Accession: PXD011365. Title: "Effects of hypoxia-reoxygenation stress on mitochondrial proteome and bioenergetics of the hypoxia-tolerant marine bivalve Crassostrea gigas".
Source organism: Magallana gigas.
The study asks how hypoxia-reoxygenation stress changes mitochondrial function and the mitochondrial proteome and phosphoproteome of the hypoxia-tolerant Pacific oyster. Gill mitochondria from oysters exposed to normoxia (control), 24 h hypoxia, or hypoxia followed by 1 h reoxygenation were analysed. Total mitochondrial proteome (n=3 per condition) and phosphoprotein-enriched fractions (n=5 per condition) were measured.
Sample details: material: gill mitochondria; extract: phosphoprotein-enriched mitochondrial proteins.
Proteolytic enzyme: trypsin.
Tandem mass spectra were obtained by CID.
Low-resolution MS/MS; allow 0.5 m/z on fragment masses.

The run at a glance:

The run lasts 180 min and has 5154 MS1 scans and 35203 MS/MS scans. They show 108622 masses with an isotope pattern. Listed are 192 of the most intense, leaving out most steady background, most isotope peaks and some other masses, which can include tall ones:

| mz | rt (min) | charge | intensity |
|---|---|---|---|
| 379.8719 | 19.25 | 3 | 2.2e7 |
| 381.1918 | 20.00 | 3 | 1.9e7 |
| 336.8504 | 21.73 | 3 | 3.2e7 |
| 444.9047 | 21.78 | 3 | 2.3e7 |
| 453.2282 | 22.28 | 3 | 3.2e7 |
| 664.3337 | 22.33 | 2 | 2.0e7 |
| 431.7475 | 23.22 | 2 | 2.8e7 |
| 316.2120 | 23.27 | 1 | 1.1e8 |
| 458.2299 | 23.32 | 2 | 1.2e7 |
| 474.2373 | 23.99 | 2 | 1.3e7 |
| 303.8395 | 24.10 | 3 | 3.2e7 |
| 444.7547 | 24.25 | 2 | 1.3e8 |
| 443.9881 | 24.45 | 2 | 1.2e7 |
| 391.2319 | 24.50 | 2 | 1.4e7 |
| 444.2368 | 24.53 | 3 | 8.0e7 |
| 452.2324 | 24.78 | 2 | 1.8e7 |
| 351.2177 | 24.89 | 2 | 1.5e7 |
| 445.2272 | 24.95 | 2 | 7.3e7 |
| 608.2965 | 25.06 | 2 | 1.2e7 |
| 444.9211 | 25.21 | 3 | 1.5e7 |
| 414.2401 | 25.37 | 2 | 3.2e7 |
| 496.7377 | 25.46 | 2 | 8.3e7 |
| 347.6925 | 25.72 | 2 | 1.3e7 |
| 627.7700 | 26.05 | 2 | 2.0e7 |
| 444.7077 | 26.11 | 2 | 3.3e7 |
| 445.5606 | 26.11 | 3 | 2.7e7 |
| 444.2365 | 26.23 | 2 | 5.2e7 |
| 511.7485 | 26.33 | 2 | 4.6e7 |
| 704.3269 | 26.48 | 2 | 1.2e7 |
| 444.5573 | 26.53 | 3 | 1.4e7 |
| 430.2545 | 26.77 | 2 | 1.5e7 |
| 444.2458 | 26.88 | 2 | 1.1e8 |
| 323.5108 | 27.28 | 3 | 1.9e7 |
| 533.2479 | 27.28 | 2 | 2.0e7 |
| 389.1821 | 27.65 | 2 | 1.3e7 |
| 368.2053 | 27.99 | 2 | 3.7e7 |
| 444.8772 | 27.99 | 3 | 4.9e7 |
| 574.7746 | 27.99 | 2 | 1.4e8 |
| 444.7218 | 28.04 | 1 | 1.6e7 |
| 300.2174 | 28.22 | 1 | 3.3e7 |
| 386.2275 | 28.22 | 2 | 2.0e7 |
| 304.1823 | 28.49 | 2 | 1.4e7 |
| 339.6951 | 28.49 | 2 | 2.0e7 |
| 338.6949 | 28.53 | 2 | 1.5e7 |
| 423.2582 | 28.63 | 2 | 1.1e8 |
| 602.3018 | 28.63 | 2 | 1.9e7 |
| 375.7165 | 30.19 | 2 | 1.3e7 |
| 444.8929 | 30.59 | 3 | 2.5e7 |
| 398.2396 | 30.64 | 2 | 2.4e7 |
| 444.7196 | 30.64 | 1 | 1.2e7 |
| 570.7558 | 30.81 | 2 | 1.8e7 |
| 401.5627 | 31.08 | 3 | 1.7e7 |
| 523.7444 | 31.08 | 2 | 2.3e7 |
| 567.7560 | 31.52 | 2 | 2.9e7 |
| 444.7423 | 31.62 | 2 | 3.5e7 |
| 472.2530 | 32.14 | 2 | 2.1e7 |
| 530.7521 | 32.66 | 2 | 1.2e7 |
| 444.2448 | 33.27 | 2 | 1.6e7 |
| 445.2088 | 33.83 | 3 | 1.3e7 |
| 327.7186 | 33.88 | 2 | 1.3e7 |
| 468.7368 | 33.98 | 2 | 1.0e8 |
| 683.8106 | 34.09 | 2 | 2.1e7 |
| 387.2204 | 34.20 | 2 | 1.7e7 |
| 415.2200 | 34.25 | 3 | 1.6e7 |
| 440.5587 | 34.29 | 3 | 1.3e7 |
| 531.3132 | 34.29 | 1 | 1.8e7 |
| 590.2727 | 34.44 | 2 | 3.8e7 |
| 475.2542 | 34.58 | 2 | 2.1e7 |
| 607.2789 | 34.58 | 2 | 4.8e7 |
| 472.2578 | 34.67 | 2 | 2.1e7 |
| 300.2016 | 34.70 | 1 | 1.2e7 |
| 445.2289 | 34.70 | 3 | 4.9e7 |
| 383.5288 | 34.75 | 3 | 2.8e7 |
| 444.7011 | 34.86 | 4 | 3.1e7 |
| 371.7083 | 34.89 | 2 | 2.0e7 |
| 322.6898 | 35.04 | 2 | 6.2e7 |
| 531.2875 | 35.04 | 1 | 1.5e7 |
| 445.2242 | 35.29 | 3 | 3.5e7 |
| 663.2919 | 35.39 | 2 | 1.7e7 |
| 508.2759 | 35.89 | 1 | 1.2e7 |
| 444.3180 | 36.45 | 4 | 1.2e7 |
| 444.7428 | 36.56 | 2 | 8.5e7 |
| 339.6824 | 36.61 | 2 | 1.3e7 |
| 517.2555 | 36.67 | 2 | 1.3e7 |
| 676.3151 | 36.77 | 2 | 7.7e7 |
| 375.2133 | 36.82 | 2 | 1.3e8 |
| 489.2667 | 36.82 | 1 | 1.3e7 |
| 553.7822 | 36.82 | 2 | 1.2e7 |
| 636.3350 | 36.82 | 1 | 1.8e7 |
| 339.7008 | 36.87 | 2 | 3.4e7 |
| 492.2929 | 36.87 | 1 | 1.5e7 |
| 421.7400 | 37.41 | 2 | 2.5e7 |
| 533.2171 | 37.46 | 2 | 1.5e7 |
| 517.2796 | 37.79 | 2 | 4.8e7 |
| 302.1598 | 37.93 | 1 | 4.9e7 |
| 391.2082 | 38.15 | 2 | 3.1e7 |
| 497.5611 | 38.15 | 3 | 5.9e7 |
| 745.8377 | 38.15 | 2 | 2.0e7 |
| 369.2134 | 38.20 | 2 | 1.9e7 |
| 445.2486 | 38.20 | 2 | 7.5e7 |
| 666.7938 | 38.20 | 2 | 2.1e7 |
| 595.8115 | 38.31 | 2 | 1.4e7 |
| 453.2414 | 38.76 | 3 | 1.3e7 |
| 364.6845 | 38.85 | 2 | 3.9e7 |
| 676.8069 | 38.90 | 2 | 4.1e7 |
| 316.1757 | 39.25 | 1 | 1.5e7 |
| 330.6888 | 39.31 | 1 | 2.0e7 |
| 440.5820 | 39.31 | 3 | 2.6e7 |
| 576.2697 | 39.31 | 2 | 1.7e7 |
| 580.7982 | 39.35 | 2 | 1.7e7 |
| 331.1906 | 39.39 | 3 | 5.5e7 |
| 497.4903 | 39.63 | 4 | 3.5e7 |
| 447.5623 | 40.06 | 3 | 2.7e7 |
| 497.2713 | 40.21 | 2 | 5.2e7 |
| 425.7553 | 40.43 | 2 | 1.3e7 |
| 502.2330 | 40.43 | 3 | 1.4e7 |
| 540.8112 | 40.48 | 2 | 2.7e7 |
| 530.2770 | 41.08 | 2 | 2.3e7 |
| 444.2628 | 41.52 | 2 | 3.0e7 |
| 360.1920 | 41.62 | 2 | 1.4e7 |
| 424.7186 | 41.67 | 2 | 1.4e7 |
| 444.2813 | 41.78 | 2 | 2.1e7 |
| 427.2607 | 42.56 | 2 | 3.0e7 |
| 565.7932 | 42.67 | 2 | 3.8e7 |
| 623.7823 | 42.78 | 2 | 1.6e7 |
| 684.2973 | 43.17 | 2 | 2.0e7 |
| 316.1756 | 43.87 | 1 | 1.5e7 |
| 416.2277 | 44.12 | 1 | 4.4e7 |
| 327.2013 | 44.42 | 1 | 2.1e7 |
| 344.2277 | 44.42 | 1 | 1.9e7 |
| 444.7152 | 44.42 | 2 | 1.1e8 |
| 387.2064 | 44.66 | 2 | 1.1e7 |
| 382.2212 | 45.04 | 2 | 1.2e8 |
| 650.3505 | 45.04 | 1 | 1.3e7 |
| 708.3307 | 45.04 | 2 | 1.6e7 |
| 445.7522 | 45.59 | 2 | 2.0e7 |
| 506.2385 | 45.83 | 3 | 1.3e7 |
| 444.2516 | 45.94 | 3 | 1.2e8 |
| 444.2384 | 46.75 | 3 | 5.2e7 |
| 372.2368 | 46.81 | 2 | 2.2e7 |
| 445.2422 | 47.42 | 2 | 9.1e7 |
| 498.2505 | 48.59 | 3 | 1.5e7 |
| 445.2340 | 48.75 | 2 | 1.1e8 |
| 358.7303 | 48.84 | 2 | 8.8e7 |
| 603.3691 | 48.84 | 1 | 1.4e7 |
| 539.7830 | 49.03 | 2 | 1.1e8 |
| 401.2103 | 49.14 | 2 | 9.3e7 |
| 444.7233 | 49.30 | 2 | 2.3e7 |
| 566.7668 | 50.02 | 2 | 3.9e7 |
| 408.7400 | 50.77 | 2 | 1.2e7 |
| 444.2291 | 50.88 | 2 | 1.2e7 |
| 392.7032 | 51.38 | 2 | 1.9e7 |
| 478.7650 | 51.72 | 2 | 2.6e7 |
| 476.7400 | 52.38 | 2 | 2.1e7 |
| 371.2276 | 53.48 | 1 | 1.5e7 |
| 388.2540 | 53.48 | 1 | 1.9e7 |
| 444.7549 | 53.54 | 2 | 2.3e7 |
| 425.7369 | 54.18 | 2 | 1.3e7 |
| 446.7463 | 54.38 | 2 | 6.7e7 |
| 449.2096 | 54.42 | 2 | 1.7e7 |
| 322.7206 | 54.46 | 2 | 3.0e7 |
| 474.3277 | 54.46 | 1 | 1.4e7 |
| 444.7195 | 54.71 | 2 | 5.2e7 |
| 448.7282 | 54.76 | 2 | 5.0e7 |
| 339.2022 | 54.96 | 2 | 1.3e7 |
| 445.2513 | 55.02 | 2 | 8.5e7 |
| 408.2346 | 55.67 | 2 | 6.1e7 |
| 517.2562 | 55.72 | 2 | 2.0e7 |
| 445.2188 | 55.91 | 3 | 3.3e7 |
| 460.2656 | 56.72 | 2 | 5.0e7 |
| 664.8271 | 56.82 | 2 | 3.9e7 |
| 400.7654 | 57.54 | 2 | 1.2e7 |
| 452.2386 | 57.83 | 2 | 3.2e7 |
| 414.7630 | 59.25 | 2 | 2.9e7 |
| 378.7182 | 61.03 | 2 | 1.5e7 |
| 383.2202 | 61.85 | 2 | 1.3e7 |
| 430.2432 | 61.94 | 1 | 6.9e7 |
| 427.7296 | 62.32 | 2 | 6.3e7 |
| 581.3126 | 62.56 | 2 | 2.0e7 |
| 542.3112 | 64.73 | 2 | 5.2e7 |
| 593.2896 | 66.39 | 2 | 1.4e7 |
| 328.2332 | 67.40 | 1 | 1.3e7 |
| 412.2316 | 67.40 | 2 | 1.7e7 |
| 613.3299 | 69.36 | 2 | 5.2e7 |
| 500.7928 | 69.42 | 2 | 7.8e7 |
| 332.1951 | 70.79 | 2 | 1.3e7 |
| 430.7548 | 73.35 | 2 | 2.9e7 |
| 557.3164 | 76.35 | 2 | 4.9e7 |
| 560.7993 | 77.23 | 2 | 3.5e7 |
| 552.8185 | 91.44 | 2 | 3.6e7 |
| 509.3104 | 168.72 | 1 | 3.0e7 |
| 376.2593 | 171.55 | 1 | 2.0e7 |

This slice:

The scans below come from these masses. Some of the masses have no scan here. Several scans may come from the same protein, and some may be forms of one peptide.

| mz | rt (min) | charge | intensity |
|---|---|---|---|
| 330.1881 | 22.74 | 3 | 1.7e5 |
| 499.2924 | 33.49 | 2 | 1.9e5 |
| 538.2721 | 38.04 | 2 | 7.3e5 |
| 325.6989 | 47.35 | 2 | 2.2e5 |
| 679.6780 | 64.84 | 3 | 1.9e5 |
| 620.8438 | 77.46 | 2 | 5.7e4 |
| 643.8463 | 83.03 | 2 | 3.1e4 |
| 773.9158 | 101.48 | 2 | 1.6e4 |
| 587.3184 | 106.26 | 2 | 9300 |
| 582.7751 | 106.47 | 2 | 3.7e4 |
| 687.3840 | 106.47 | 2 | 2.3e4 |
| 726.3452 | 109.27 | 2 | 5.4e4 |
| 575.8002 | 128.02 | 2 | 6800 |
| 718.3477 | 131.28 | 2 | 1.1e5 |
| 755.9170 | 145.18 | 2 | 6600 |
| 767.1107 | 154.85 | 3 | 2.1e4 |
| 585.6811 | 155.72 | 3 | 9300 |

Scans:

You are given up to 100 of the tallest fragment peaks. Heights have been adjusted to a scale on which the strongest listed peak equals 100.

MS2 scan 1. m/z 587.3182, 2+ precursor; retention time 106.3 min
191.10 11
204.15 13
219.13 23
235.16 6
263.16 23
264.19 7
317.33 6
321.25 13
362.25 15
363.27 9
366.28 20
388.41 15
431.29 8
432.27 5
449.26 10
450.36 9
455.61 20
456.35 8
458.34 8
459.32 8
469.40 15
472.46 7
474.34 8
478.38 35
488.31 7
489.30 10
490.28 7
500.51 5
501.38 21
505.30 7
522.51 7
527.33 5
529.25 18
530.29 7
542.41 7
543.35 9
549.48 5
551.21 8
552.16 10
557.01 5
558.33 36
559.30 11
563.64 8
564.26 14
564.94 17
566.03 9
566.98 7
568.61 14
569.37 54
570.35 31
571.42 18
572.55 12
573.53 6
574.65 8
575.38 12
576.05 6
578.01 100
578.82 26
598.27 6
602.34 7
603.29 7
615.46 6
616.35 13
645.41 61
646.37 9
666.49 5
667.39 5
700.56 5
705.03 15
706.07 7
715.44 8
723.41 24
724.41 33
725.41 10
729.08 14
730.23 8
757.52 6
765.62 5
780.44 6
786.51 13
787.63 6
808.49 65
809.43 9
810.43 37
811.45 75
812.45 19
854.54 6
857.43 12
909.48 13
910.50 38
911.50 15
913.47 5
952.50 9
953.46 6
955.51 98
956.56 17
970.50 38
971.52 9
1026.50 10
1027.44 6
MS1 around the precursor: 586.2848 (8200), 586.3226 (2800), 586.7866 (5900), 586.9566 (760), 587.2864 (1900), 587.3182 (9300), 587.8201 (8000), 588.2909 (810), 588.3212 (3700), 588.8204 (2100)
Ranked matches:
1) FAFYSGIAIGK, 99%
Ion assignments: 191.10 is a2, 204.15 is y2, 219.13 is b2, 317.33 is y3, 366.28 is b3, 388.41 is y4, 478.38 is y9(2+), 501.38 is y5, 529.25 is b4, 530.29 is b4 iso1, 558.33 is y6, 559.30 is y6 iso1, 578.01 is prec-H2O(2+), 598.27 is b5-H2O, 616.35 is b5, 645.41 is y7, 646.37 is y7 iso1, 786.51 is b7, 787.63 is b7 iso1, 808.49 is y8, 809.43 is y8 iso1, 857.43 is b8, 952.50 is b9-H2O, 953.46 is b9-H2O iso1, 955.51 is y9, 956.56 is y9 iso1, 970.50 is b9, 971.52 is b9 iso1, 1026.50 is y10

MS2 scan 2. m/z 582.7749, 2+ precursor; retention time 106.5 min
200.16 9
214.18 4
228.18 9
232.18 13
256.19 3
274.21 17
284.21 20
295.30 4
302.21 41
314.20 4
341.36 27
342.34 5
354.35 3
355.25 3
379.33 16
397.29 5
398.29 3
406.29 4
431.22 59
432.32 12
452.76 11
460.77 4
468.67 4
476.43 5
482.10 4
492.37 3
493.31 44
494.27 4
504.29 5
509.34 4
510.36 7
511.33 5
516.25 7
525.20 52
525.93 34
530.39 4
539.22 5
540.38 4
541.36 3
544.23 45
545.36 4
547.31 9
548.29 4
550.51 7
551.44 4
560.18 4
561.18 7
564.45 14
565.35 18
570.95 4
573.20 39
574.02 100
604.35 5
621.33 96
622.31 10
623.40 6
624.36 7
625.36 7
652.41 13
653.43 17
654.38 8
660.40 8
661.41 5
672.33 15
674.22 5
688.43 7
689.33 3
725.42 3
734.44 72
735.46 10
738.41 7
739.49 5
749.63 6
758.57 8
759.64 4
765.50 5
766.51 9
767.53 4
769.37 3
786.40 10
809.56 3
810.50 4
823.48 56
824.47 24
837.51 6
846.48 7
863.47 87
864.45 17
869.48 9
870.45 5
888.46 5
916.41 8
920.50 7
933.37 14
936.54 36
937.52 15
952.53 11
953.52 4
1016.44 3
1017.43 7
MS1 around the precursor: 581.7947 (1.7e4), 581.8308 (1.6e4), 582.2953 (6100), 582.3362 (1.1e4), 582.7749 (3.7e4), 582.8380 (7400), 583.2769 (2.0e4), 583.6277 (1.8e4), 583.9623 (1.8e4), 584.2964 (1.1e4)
Ranked matches:
1) DWEIQNFGR, 99%
Ion assignments: 214.18 is y2-H2O, 232.18 is y2, 274.21 is a2, 284.21 is b2-H2O, 302.21 is b2, 379.33 is y3, 431.22 is b3, 432.32 is b3 iso1, 493.31 is y4, 494.27 is y4 iso1, 525.20 is y8(2+), 544.23 is b4, 545.36 is b4 iso1, 574.02 is prec-H2O(2+), 604.35 is y5-NH3, 621.33 is y5, 622.31 is y5 iso1, 672.33 is b5, 734.44 is y6, 735.46 is y6 iso1, 769.37 is b6-NH3, 786.40 is b6, 846.48 is y7-NH3, 863.47 is y7, 864.45 is y7 iso1, 916.41 is b7-NH3, 933.37 is b7

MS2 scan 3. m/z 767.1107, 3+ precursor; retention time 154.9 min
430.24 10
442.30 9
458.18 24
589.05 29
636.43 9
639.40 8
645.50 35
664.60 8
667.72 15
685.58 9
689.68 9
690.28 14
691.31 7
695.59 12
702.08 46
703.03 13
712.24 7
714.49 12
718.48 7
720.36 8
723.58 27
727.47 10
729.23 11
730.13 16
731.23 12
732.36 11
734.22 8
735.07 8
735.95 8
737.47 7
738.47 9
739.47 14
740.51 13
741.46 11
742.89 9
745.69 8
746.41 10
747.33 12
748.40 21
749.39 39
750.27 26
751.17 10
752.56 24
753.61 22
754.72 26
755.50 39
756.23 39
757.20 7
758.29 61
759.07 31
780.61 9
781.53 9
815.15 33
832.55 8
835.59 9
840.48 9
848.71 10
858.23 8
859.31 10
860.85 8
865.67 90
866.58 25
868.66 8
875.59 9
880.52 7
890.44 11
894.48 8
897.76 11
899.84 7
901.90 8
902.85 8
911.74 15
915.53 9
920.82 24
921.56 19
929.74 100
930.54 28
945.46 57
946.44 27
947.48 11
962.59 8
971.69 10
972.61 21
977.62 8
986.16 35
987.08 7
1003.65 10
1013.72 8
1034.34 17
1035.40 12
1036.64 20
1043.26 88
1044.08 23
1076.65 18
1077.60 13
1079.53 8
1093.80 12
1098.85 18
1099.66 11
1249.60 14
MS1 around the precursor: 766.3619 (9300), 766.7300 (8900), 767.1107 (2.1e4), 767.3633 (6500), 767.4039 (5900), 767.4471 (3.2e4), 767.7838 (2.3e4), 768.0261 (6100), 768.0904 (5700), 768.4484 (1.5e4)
Ranked matches:
1) LTNLQTLILNNNPLIHAQLR, 99%
Ion assignments: 442.30 is b4, 645.50 is y11(2+), 702.08 is y12(2+), 737.47 is y6, 758.29 is y13(2+), 815.15 is y14(2+), 832.55 is y7-H2O, 865.67 is y15(2+), 880.52 is b8-NH3, 929.74 is y16(2+), 986.16 is y17(2+), 1043.26 is y18(2+), 1093.80 is y19(2+)

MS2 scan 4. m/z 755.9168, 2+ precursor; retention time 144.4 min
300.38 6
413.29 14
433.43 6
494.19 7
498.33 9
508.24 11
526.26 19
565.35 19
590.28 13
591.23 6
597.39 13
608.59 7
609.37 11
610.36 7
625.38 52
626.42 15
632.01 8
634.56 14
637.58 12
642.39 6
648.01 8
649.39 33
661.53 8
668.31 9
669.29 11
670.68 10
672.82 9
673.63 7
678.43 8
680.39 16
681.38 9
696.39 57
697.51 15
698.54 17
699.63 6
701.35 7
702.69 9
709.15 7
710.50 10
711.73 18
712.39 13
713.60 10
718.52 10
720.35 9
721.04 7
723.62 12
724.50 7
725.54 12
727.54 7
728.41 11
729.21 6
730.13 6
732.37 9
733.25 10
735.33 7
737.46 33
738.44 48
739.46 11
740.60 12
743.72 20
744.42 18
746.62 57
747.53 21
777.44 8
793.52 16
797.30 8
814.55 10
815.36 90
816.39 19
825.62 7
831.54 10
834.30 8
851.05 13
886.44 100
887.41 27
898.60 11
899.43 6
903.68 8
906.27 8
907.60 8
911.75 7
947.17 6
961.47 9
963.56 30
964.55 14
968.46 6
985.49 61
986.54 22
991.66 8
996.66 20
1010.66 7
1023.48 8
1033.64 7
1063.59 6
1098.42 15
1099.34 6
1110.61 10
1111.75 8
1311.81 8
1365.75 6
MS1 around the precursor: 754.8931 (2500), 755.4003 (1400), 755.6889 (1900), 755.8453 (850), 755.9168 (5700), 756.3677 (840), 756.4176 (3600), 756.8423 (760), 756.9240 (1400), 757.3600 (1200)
Ranked matches:
1) GLELLVAPNGWVDK, 99%
Ion assignments: 413.29 is b4, 498.33 is a5, 508.24 is b5-H2O, 526.26 is b5, 597.39 is a6, 625.38 is b6, 626.42 is b6 iso1, 678.43 is b7-H2O, 696.39 is b7, 697.51 is b7 iso1, 701.35 is y6-NH3, 727.54 is y13(2+), 746.62 is prec-H2O(2+), 793.52 is b8, 815.36 is y7, 816.39 is y7 iso1, 886.44 is y8, 887.41 is y8 iso1, 907.60 is b9, 968.46 is y9-NH3, 985.49 is y9, 986.54 is y9 iso1

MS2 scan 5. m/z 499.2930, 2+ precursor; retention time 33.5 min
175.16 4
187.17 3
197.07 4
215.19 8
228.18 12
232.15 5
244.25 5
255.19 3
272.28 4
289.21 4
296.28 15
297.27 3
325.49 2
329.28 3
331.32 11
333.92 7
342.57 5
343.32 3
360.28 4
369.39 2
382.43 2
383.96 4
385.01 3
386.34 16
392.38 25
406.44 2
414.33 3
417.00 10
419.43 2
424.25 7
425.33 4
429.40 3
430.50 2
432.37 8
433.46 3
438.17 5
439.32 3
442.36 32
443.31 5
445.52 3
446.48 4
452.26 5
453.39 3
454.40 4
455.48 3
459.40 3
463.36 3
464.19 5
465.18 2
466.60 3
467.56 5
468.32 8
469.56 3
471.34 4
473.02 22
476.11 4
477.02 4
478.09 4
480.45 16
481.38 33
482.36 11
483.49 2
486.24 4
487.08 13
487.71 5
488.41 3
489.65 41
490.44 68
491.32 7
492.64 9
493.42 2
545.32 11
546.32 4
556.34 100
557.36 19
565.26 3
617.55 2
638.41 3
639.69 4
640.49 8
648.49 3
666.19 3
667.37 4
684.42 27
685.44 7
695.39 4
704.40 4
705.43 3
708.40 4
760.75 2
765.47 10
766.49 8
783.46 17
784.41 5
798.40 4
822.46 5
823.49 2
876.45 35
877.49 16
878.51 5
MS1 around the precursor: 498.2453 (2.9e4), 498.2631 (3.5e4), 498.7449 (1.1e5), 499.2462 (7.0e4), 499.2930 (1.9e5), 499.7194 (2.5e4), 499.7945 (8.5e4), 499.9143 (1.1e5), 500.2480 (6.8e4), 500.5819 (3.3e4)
Ranked matches:
1) LTVQPVQGR, 99%
Ion assignments: 175.16 is y1, 187.17 is a2, 197.07 is b2-H2O, 215.19 is b2, 232.15 is y2, 296.28 is b3-H2O, 360.28 is y3, 392.38 is y7(2+), 424.25 is b4-H2O, 442.36 is b4, 443.31 is b4 iso1, 459.40 is y4, 490.44 is prec-H2O(2+), 556.34 is y5, 557.36 is y5 iso1, 638.41 is b6, 667.37 is y6-NH3, 684.42 is y6, 685.44 is y6 iso1, 765.47 is y7-H2O, 783.46 is y7, 784.41 is y7 iso1

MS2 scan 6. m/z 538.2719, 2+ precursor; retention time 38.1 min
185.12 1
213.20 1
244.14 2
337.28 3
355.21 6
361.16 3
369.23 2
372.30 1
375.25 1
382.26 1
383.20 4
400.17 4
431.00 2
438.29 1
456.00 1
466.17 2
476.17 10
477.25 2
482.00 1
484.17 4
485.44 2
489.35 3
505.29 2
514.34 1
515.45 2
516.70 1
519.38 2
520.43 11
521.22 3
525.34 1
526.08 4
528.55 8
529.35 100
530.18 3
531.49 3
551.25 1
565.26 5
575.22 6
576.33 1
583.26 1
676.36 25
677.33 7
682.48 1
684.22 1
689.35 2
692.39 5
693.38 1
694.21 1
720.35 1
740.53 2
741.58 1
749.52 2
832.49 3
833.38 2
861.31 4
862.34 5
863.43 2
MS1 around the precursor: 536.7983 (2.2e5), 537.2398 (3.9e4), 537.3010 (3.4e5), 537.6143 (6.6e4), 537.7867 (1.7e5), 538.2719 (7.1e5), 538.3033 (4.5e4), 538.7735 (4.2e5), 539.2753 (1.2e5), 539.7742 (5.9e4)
Ranked matches:
1) QDGVTVDSVR, 99%
Ion assignments: 361.16 is y3, 383.20 is b4-NH3, 400.17 is b4, 476.17 is y4, 477.25 is y4 iso1, 484.17 is b5-NH3, 529.35 is prec-H2O(2+), 575.22 is y5, 576.33 is y5 iso1, 676.36 is y6, 677.33 is y6 iso1, 832.49 is y8, 833.38 is y8 iso1

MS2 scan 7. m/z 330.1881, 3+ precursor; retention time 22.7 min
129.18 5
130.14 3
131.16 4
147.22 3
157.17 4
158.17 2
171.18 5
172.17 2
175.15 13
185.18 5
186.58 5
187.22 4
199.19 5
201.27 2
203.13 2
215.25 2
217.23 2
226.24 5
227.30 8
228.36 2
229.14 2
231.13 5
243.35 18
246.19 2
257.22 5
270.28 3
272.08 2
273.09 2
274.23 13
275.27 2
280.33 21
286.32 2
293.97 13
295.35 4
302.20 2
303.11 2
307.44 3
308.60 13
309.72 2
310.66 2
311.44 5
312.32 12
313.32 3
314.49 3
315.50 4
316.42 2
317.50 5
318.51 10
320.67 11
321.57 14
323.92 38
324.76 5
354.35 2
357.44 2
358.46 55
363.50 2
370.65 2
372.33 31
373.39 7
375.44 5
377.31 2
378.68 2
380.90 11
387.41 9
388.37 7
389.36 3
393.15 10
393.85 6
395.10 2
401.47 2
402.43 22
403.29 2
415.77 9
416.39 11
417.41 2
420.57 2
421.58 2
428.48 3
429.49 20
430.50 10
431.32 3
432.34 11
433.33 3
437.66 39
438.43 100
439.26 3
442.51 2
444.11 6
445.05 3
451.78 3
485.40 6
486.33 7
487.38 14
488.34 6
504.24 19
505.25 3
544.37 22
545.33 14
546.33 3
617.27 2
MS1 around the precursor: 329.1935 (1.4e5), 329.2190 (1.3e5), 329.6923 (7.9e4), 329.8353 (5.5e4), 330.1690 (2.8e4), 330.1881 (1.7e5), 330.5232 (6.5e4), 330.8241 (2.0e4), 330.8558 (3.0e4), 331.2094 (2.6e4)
Ranked matches:
1) LC(+57.02)TEIPKK, 99%
Ion assignments: 147.22 is y1, 243.35 is y4(2+), 274.23 is b2, 358.46 is y6(2+), 372.33 is y3, 373.39 is y3 iso1, 438.43 is y7(2+), 485.40 is y4, 504.24 is b4, 505.25 is b4 iso1

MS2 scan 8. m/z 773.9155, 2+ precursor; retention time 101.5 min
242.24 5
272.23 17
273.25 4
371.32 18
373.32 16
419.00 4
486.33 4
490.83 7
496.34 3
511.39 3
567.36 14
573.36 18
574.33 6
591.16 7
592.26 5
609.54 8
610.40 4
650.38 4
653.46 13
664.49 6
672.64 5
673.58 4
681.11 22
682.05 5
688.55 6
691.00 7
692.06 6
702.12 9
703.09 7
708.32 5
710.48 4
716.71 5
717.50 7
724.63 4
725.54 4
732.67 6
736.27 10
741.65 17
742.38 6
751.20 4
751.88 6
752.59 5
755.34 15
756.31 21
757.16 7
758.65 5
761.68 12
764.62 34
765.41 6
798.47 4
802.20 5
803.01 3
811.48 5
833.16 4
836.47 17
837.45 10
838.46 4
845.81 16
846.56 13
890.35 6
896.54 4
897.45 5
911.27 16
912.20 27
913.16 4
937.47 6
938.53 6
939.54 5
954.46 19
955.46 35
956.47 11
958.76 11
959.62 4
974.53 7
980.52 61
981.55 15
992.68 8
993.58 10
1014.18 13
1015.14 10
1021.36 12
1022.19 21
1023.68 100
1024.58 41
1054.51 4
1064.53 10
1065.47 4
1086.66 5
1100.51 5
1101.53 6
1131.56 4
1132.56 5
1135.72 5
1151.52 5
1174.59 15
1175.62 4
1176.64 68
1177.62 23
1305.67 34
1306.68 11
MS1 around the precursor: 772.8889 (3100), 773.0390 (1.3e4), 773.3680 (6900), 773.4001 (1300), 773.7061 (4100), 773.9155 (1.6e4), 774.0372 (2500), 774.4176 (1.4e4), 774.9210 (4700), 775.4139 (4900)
Ranked matches:
1) IQEPVPFYSIPTR, 99%
Ion assignments: 242.24 is b2, 371.32 is b3, 373.32 is y3, 486.33 is y4, 567.36 is b5, 573.36 is y5, 574.33 is y5 iso1, 653.46 is y11(2+), 664.49 is b6, 736.27 is y6, 764.62 is prec-H2O(2+), 811.48 is b7, 974.53 is b8, 980.52 is y8, 981.55 is y8 iso1, 1174.59 is b10, 1175.62 is b10 iso1, 1176.64 is y10, 1177.62 is y10 iso1, 1305.67 is y11, 1306.68 is y11 iso1

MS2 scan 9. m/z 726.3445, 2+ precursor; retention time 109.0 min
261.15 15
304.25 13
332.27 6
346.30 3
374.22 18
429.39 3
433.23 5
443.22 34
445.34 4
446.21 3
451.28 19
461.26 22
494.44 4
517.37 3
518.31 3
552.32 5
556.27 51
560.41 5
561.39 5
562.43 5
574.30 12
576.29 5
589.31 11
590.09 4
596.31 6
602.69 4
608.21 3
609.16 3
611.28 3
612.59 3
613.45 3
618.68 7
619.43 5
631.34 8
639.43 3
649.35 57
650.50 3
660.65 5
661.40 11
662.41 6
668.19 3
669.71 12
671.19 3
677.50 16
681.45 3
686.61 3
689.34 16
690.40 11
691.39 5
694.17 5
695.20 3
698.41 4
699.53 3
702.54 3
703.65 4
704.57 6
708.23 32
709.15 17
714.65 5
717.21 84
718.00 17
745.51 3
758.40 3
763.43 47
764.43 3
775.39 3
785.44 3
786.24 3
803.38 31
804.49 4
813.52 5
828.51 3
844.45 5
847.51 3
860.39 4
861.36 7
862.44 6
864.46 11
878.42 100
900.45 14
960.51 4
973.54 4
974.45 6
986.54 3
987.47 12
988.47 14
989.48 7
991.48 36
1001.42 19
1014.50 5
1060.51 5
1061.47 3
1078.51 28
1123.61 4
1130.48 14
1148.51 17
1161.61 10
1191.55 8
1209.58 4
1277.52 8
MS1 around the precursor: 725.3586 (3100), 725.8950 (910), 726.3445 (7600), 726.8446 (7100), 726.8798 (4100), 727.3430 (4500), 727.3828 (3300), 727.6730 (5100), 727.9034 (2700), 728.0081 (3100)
Ranked matches:
1) (+42.01)-AM(+15.99)LSLDNPTFER, 99%
Ion assignments: 261.15 is b2, 304.25 is y2, 346.30 is a3, 374.22 is b3, 443.22 is b4-H2O, 451.28 is y3, 461.26 is b4, 552.32 is y4, 556.27 is b5-H2O, 574.30 is b5, 631.34 is y5-H2O, 649.35 is y5, 650.50 is y5 iso1, 689.34 is b6, 717.21 is prec-H2O(2+), 763.43 is y6, 764.43 is y6 iso1, 775.39 is a7, 785.44 is b7-H2O, 803.38 is b7, 804.49 is b7 iso1, 860.39 is y7-H2O, 861.36 is y7-NH3, 878.42 is y7, 900.45 is b8, 974.45 is y8-NH3, 991.48 is y8, 1001.42 is b9, 1060.51 is y9-H2O, 1078.51 is y9, 1130.48 is b10-H2O, 1148.51 is b10, 1191.55 is y10, 1277.52 is b11

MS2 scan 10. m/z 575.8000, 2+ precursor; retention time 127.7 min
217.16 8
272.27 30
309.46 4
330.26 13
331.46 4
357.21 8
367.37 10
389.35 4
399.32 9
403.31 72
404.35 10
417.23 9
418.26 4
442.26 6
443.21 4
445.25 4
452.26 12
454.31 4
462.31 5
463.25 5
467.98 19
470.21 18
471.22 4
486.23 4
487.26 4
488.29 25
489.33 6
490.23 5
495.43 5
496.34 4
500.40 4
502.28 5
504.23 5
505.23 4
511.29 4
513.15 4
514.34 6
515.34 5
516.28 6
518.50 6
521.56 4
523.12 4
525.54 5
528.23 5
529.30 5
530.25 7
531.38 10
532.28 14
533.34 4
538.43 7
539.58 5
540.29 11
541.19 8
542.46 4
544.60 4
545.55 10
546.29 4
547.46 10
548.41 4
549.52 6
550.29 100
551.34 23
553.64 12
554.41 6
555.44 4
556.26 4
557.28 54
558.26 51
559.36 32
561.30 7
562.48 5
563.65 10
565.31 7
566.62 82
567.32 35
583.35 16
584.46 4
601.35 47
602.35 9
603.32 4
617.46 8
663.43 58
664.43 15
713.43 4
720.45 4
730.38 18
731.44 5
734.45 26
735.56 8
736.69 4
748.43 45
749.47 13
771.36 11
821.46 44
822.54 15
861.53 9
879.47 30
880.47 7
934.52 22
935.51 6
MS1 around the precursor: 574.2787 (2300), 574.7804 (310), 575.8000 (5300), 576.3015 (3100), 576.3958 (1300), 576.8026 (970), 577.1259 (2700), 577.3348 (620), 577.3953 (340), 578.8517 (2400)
Ranked matches:
1) TDLSALFMPR, 99%
Ion assignments: 217.16 is b2, 272.27 is y2, 330.26 is b3, 399.32 is b4-H2O, 403.31 is y3, 404.35 is y3 iso1, 417.23 is b4, 467.98 is y8(2+), 470.21 is b5-H2O, 471.22 is b5-H2O iso1, 488.29 is b5, 489.33 is b5 iso1, 532.28 is y4-H2O, 550.29 is y4, 551.34 is y4 iso1, 566.62 is prec-H2O(2+), 583.35 is b6-H2O, 584.46 is b6-H2O iso1, 601.35 is b6, 602.35 is b6 iso1, 663.43 is y5, 664.43 is y5 iso1, 720.45 is a7, 730.38 is b7-H2O, 731.44 is b7-H2O iso1, 734.45 is y6, 735.56 is y6 iso1, 748.43 is b7, 749.47 is b7 iso1, 821.46 is y7, 822.54 is y7 iso1, 861.53 is b8-H2O, 879.47 is b8, 880.47 is b8 iso1, 934.52 is y8, 935.51 is y8 iso1

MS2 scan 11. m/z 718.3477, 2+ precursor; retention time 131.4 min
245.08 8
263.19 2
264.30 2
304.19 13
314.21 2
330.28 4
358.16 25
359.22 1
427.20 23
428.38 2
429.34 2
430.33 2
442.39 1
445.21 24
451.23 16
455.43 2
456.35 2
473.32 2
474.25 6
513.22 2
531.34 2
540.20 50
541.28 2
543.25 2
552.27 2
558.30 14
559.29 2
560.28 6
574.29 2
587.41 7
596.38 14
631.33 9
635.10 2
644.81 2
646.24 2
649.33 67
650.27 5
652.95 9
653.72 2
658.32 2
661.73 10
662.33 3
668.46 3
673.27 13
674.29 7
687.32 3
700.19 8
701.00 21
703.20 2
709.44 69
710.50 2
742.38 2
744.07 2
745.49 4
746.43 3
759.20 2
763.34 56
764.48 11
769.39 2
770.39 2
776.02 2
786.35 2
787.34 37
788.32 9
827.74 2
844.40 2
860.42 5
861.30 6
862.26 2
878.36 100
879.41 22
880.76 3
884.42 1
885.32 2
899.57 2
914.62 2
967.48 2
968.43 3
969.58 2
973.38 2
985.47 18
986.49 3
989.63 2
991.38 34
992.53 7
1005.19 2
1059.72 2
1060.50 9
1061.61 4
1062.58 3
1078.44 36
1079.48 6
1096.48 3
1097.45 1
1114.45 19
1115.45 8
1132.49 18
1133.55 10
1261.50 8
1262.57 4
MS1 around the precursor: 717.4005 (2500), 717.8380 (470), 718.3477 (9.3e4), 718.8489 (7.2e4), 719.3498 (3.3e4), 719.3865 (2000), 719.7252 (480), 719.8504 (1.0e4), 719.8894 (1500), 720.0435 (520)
Relative to scan 9, this peptide measures about 15.99 Da lighter. Shared peaks include scan 9's y2, y3, y4, y5, y6, y7, y8 and y9. Shifted by that mass: scan 9's b2 to 245.08, b3 to 358.16, b4 to 445.21, b5 to 558.30, b6 to 673.27.
Ranked matches:
1) (+42.01)-AMLSLDNPTFER, 99%
Ion assignments: 245.08 is b2, 304.19 is y2, 330.28 is a3, 358.16 is b3, 359.22 is b3 iso1, 427.20 is b4-H2O, 428.38 is b4-H2O iso1, 445.21 is b4, 451.23 is y3, 540.20 is y9(2+) or b5-H2O, 552.27 is y4, 558.30 is b5, 559.29 is b5 iso1, 596.38 is y10(2+), 631.33 is y5-H2O, 649.33 is y5, 650.27 is y5 iso1, 652.95 is y11-H2O(2+), 661.73 is y11(2+), 673.27 is b6, 674.29 is b6 iso1, 709.44 is prec-H2O(2+), 763.34 is y6, 764.48 is y6 iso1, 770.39 is b7-NH3, 787.34 is b7, 788.32 is b7 iso1, 860.42 is y7-H2O, 861.30 is y7-NH3, 862.26 is y7-NH3 iso1, 878.36 is y7, 879.41 is y7 iso1, 884.42 is b8, 968.43 is b9-NH3, 969.58 is b9-NH3 iso1, 973.38 is y8-H2O, 985.47 is b9, 986.49 is b9 iso1, 991.38 is y8, 992.53 is y8 iso1, 1060.50 is y9-H2O, 1061.61 is y9-H2O iso1, 1078.44 is y9, 1079.48 is y9 iso1, 1114.45 is b10-H2O, 1132.49 is b10, 1133.55 is b10 iso1, 1261.50 is b11, 1262.57 is b11 iso1

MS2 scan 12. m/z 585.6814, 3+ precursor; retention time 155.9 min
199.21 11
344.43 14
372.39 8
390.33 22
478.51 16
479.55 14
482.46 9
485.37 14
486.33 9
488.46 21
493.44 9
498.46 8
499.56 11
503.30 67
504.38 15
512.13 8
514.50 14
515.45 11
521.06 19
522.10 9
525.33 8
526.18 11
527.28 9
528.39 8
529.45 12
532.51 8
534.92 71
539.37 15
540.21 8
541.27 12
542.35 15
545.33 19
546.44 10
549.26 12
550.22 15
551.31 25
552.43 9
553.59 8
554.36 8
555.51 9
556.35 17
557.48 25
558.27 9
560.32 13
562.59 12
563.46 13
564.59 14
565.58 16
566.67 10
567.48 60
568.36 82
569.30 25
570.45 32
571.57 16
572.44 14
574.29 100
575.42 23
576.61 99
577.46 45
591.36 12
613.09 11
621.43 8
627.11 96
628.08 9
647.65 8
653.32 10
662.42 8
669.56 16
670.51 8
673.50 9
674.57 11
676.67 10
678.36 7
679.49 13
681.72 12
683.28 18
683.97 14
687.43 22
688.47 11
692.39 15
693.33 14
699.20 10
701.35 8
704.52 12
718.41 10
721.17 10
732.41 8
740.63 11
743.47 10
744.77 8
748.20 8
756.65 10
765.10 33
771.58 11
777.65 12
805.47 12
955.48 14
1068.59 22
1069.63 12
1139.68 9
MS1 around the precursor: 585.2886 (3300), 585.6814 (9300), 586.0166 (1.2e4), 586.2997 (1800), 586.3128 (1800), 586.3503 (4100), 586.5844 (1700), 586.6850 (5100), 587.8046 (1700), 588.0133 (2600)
Ranked matches:
1) LLAPHFLYLIAINTR, 99%
Ion assignments: 199.21 is a2, 390.33 is y3, 478.51 is b8(2+), 482.46 is y8(2+), 503.30 is y4, 504.38 is y4 iso1, 532.51 is b5, 534.92 is b9(2+), 556.35 is y5-H2O, 574.29 is y5, 575.42 is y5 iso1, 591.36 is b10(2+), 627.11 is b11(2+), 662.42 is b6-NH3, 679.49 is b6, 687.43 is y6, 688.47 is y6 iso1, 740.63 is b13(2+), 765.10 is y13(2+), 955.48 is b8, 1068.59 is b9, 1069.63 is b9 iso1

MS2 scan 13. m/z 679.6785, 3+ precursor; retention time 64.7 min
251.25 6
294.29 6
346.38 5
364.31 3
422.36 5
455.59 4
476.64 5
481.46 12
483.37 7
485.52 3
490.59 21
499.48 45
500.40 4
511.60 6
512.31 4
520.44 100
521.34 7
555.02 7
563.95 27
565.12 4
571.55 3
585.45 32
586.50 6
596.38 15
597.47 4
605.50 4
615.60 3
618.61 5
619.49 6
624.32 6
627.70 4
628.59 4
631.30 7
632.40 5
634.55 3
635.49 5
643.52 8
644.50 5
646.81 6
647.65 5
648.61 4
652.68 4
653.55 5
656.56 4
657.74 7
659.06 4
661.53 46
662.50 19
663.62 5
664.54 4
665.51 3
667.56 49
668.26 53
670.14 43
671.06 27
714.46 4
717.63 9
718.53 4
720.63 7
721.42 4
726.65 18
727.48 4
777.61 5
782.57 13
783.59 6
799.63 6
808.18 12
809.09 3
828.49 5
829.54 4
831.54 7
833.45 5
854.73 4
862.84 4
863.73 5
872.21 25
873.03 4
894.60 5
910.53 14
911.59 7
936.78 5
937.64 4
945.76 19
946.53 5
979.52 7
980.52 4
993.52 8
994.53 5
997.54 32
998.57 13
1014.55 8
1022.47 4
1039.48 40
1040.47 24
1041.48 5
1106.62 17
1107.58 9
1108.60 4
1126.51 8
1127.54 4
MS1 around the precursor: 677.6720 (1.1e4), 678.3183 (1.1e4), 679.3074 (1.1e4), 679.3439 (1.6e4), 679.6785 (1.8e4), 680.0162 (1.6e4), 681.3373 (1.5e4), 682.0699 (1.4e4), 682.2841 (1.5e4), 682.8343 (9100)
Ranked matches: none found

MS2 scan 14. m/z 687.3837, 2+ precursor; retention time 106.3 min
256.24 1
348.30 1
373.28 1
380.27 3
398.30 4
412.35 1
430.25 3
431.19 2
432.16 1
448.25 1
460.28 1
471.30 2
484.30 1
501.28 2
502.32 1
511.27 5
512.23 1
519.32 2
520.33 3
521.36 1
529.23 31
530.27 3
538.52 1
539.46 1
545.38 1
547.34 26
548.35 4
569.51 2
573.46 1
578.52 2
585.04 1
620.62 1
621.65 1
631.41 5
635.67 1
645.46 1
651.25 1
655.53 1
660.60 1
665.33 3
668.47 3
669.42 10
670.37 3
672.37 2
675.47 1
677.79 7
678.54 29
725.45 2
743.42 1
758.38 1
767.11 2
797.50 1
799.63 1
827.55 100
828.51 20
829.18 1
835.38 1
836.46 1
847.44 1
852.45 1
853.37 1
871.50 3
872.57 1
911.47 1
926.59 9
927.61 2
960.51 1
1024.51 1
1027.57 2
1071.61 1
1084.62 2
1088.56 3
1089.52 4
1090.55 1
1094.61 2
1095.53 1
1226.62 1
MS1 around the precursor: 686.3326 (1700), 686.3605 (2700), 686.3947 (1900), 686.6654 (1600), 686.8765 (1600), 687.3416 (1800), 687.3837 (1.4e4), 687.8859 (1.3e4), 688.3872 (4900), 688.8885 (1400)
Ranked matches: none found

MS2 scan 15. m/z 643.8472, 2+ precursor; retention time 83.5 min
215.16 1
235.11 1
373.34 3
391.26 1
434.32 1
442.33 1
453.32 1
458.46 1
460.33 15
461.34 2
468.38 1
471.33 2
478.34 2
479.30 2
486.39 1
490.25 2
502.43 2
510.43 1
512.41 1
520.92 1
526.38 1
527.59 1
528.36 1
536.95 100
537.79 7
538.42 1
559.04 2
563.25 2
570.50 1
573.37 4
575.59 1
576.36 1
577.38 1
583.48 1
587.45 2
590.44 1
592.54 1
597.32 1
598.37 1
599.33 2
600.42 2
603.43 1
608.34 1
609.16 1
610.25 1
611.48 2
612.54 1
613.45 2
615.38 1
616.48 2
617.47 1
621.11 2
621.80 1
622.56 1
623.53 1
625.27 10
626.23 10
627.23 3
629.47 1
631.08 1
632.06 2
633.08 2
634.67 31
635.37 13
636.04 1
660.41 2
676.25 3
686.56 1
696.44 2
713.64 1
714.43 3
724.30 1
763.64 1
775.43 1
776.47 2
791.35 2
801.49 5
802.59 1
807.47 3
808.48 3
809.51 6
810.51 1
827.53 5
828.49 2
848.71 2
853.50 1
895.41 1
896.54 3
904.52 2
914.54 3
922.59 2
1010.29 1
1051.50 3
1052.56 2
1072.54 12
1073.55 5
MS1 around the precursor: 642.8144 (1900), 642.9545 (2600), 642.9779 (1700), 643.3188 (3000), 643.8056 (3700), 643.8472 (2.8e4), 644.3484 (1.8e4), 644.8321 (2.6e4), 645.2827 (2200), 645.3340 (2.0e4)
Ranked matches:
1) LTPAEVIETEGK, 95%
Ion assignments: 536.95 is y10(2+), 611.48 is b6, 612.54 is b6 iso1, 634.67 is prec-H2O(2+), 676.25 is y6, 696.44 is a7, 1072.54 is y10, 1073.55 is y10 iso1

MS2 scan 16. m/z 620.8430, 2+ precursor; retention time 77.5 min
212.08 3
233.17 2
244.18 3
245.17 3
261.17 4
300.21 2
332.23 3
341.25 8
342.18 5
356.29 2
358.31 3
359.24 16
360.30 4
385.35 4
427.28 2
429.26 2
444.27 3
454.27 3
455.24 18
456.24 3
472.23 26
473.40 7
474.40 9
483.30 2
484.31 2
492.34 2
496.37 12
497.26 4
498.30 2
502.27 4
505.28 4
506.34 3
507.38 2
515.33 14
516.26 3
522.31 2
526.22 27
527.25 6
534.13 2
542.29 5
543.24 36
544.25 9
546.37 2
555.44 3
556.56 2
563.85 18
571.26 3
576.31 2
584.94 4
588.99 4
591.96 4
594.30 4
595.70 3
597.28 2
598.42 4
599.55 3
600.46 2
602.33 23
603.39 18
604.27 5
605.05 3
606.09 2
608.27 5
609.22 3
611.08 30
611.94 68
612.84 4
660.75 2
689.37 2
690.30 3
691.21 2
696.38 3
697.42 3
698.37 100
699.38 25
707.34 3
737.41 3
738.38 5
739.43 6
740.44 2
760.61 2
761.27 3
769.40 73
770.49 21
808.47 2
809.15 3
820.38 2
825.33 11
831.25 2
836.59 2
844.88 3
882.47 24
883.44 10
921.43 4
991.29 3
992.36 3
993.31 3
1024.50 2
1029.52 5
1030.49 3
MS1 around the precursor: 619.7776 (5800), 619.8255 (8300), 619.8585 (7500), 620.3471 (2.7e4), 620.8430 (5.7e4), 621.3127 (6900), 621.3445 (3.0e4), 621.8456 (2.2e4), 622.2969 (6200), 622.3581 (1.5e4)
Ranked matches:
1) NPFLAPVNVNR, 99%
Ion assignments: 212.08 is b2, 359.24 is b3, 360.30 is b3 iso1, 444.27 is a4, 454.27 is b4-H2O, 455.24 is b4-NH3, 456.24 is b4-NH3 iso1, 472.23 is b4, 473.40 is b4 iso1, 502.27 is y4, 515.33 is y9(2+) or a5, 526.22 is b5-NH3, 527.25 is b5-NH3 iso1, 543.24 is b5, 544.25 is b5 iso1, 563.85 is y10(2+), 611.94 is prec-H2O(2+), 698.37 is y6, 699.38 is y6 iso1, 739.43 is b7, 740.44 is b7 iso1, 769.40 is y7, 770.49 is y7 iso1, 882.47 is y8, 883.44 is y8 iso1, 1029.52 is y9, 1030.49 is y9 iso1

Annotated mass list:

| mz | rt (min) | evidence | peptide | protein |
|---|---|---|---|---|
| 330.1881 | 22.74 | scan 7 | LC(+57.02)TEIPKK | Allene oxide synthase-lipoxygenase protein (A0A8W8LDK4) |
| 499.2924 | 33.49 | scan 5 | LTVQPVQGR | NADPH--cytochrome P450 reductase (K1QHU4) |
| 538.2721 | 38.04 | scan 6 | QDGVTVDSVR | Uncharacterized protein (A0A8W8NYK2) |
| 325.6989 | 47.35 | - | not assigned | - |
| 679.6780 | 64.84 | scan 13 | not assigned | - |
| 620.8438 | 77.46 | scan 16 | NPFLAPVNVNR | NADPH--cytochrome P450 reductase (K1QHU4) |
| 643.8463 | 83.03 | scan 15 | LTPAEVIETEGK | NADPH:adrenodoxin oxidoreductase, mitochondrial (A0A8W8LTA2) |
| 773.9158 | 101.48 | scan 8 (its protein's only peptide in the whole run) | IQEPVPFYSIPTR | Toll-like receptor 1 (E7D8A8) (rests on one peptide) |
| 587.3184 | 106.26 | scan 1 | FAFYSGIAIGK | Microsomal glutathione S-transferase 1 (A0A8W8LAE1) |
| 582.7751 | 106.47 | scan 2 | DWEIQNFGR | Allene oxide synthase-lipoxygenase protein (A0A8W8LDK4) |
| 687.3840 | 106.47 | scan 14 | not assigned | - |
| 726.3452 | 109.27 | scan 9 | (+42.01)-AM(+15.99)LSLDNPTFER | Microsomal glutathione S-transferase 1 (A0A8W8LAE1) |
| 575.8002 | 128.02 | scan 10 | TDLSALFMPR | Gelsolin-like domain-containing protein (A0A8W8LSP6) |
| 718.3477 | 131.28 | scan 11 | (+42.01)-AMLSLDNPTFER | Microsomal glutathione S-transferase 1 (A0A8W8LAE1) |
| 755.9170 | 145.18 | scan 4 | GLELLVAPNGWVDK | Allene oxide synthase-lipoxygenase protein (A0A8W8LDK4) |
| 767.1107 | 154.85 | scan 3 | LTNLQTLILNNNPLIHAQLR | Gelsolin-like domain-containing protein (A0A8W8LSP6) |
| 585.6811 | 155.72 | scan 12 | LLAPHFLYLIAINTR | Allene oxide synthase-lipoxygenase protein (A0A8W8LDK4) |

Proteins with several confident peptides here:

- Scans 1, 9 and 11: 2 peptides of Microsomal glutathione S-transferase 1 (A0A8W8LAE1, Magallana gigas). These scans cover residues 2-24 of its 147 residues.
- Scans 2, 4, 7 and 12: 4 peptides of Allene oxide synthase-lipoxygenase protein (A0A8W8LDK4, Magallana gigas). These scans cover residues 247-254, 390-418 and 500-508 of its 672 residues.
- Scans 3 and 10: 2 peptides of Gelsolin-like domain-containing protein (A0A8W8LSP6, Magallana gigas). These scans cover residues 173-192 and 854-863 of its 1235 residues.
- Scans 5 and 16: 2 peptides of NADPH--cytochrome P450 reductase (CGI_10004396, K1QHU4, Magallana gigas). These scans cover residues 52-60 and 277-287 of its 914 residues.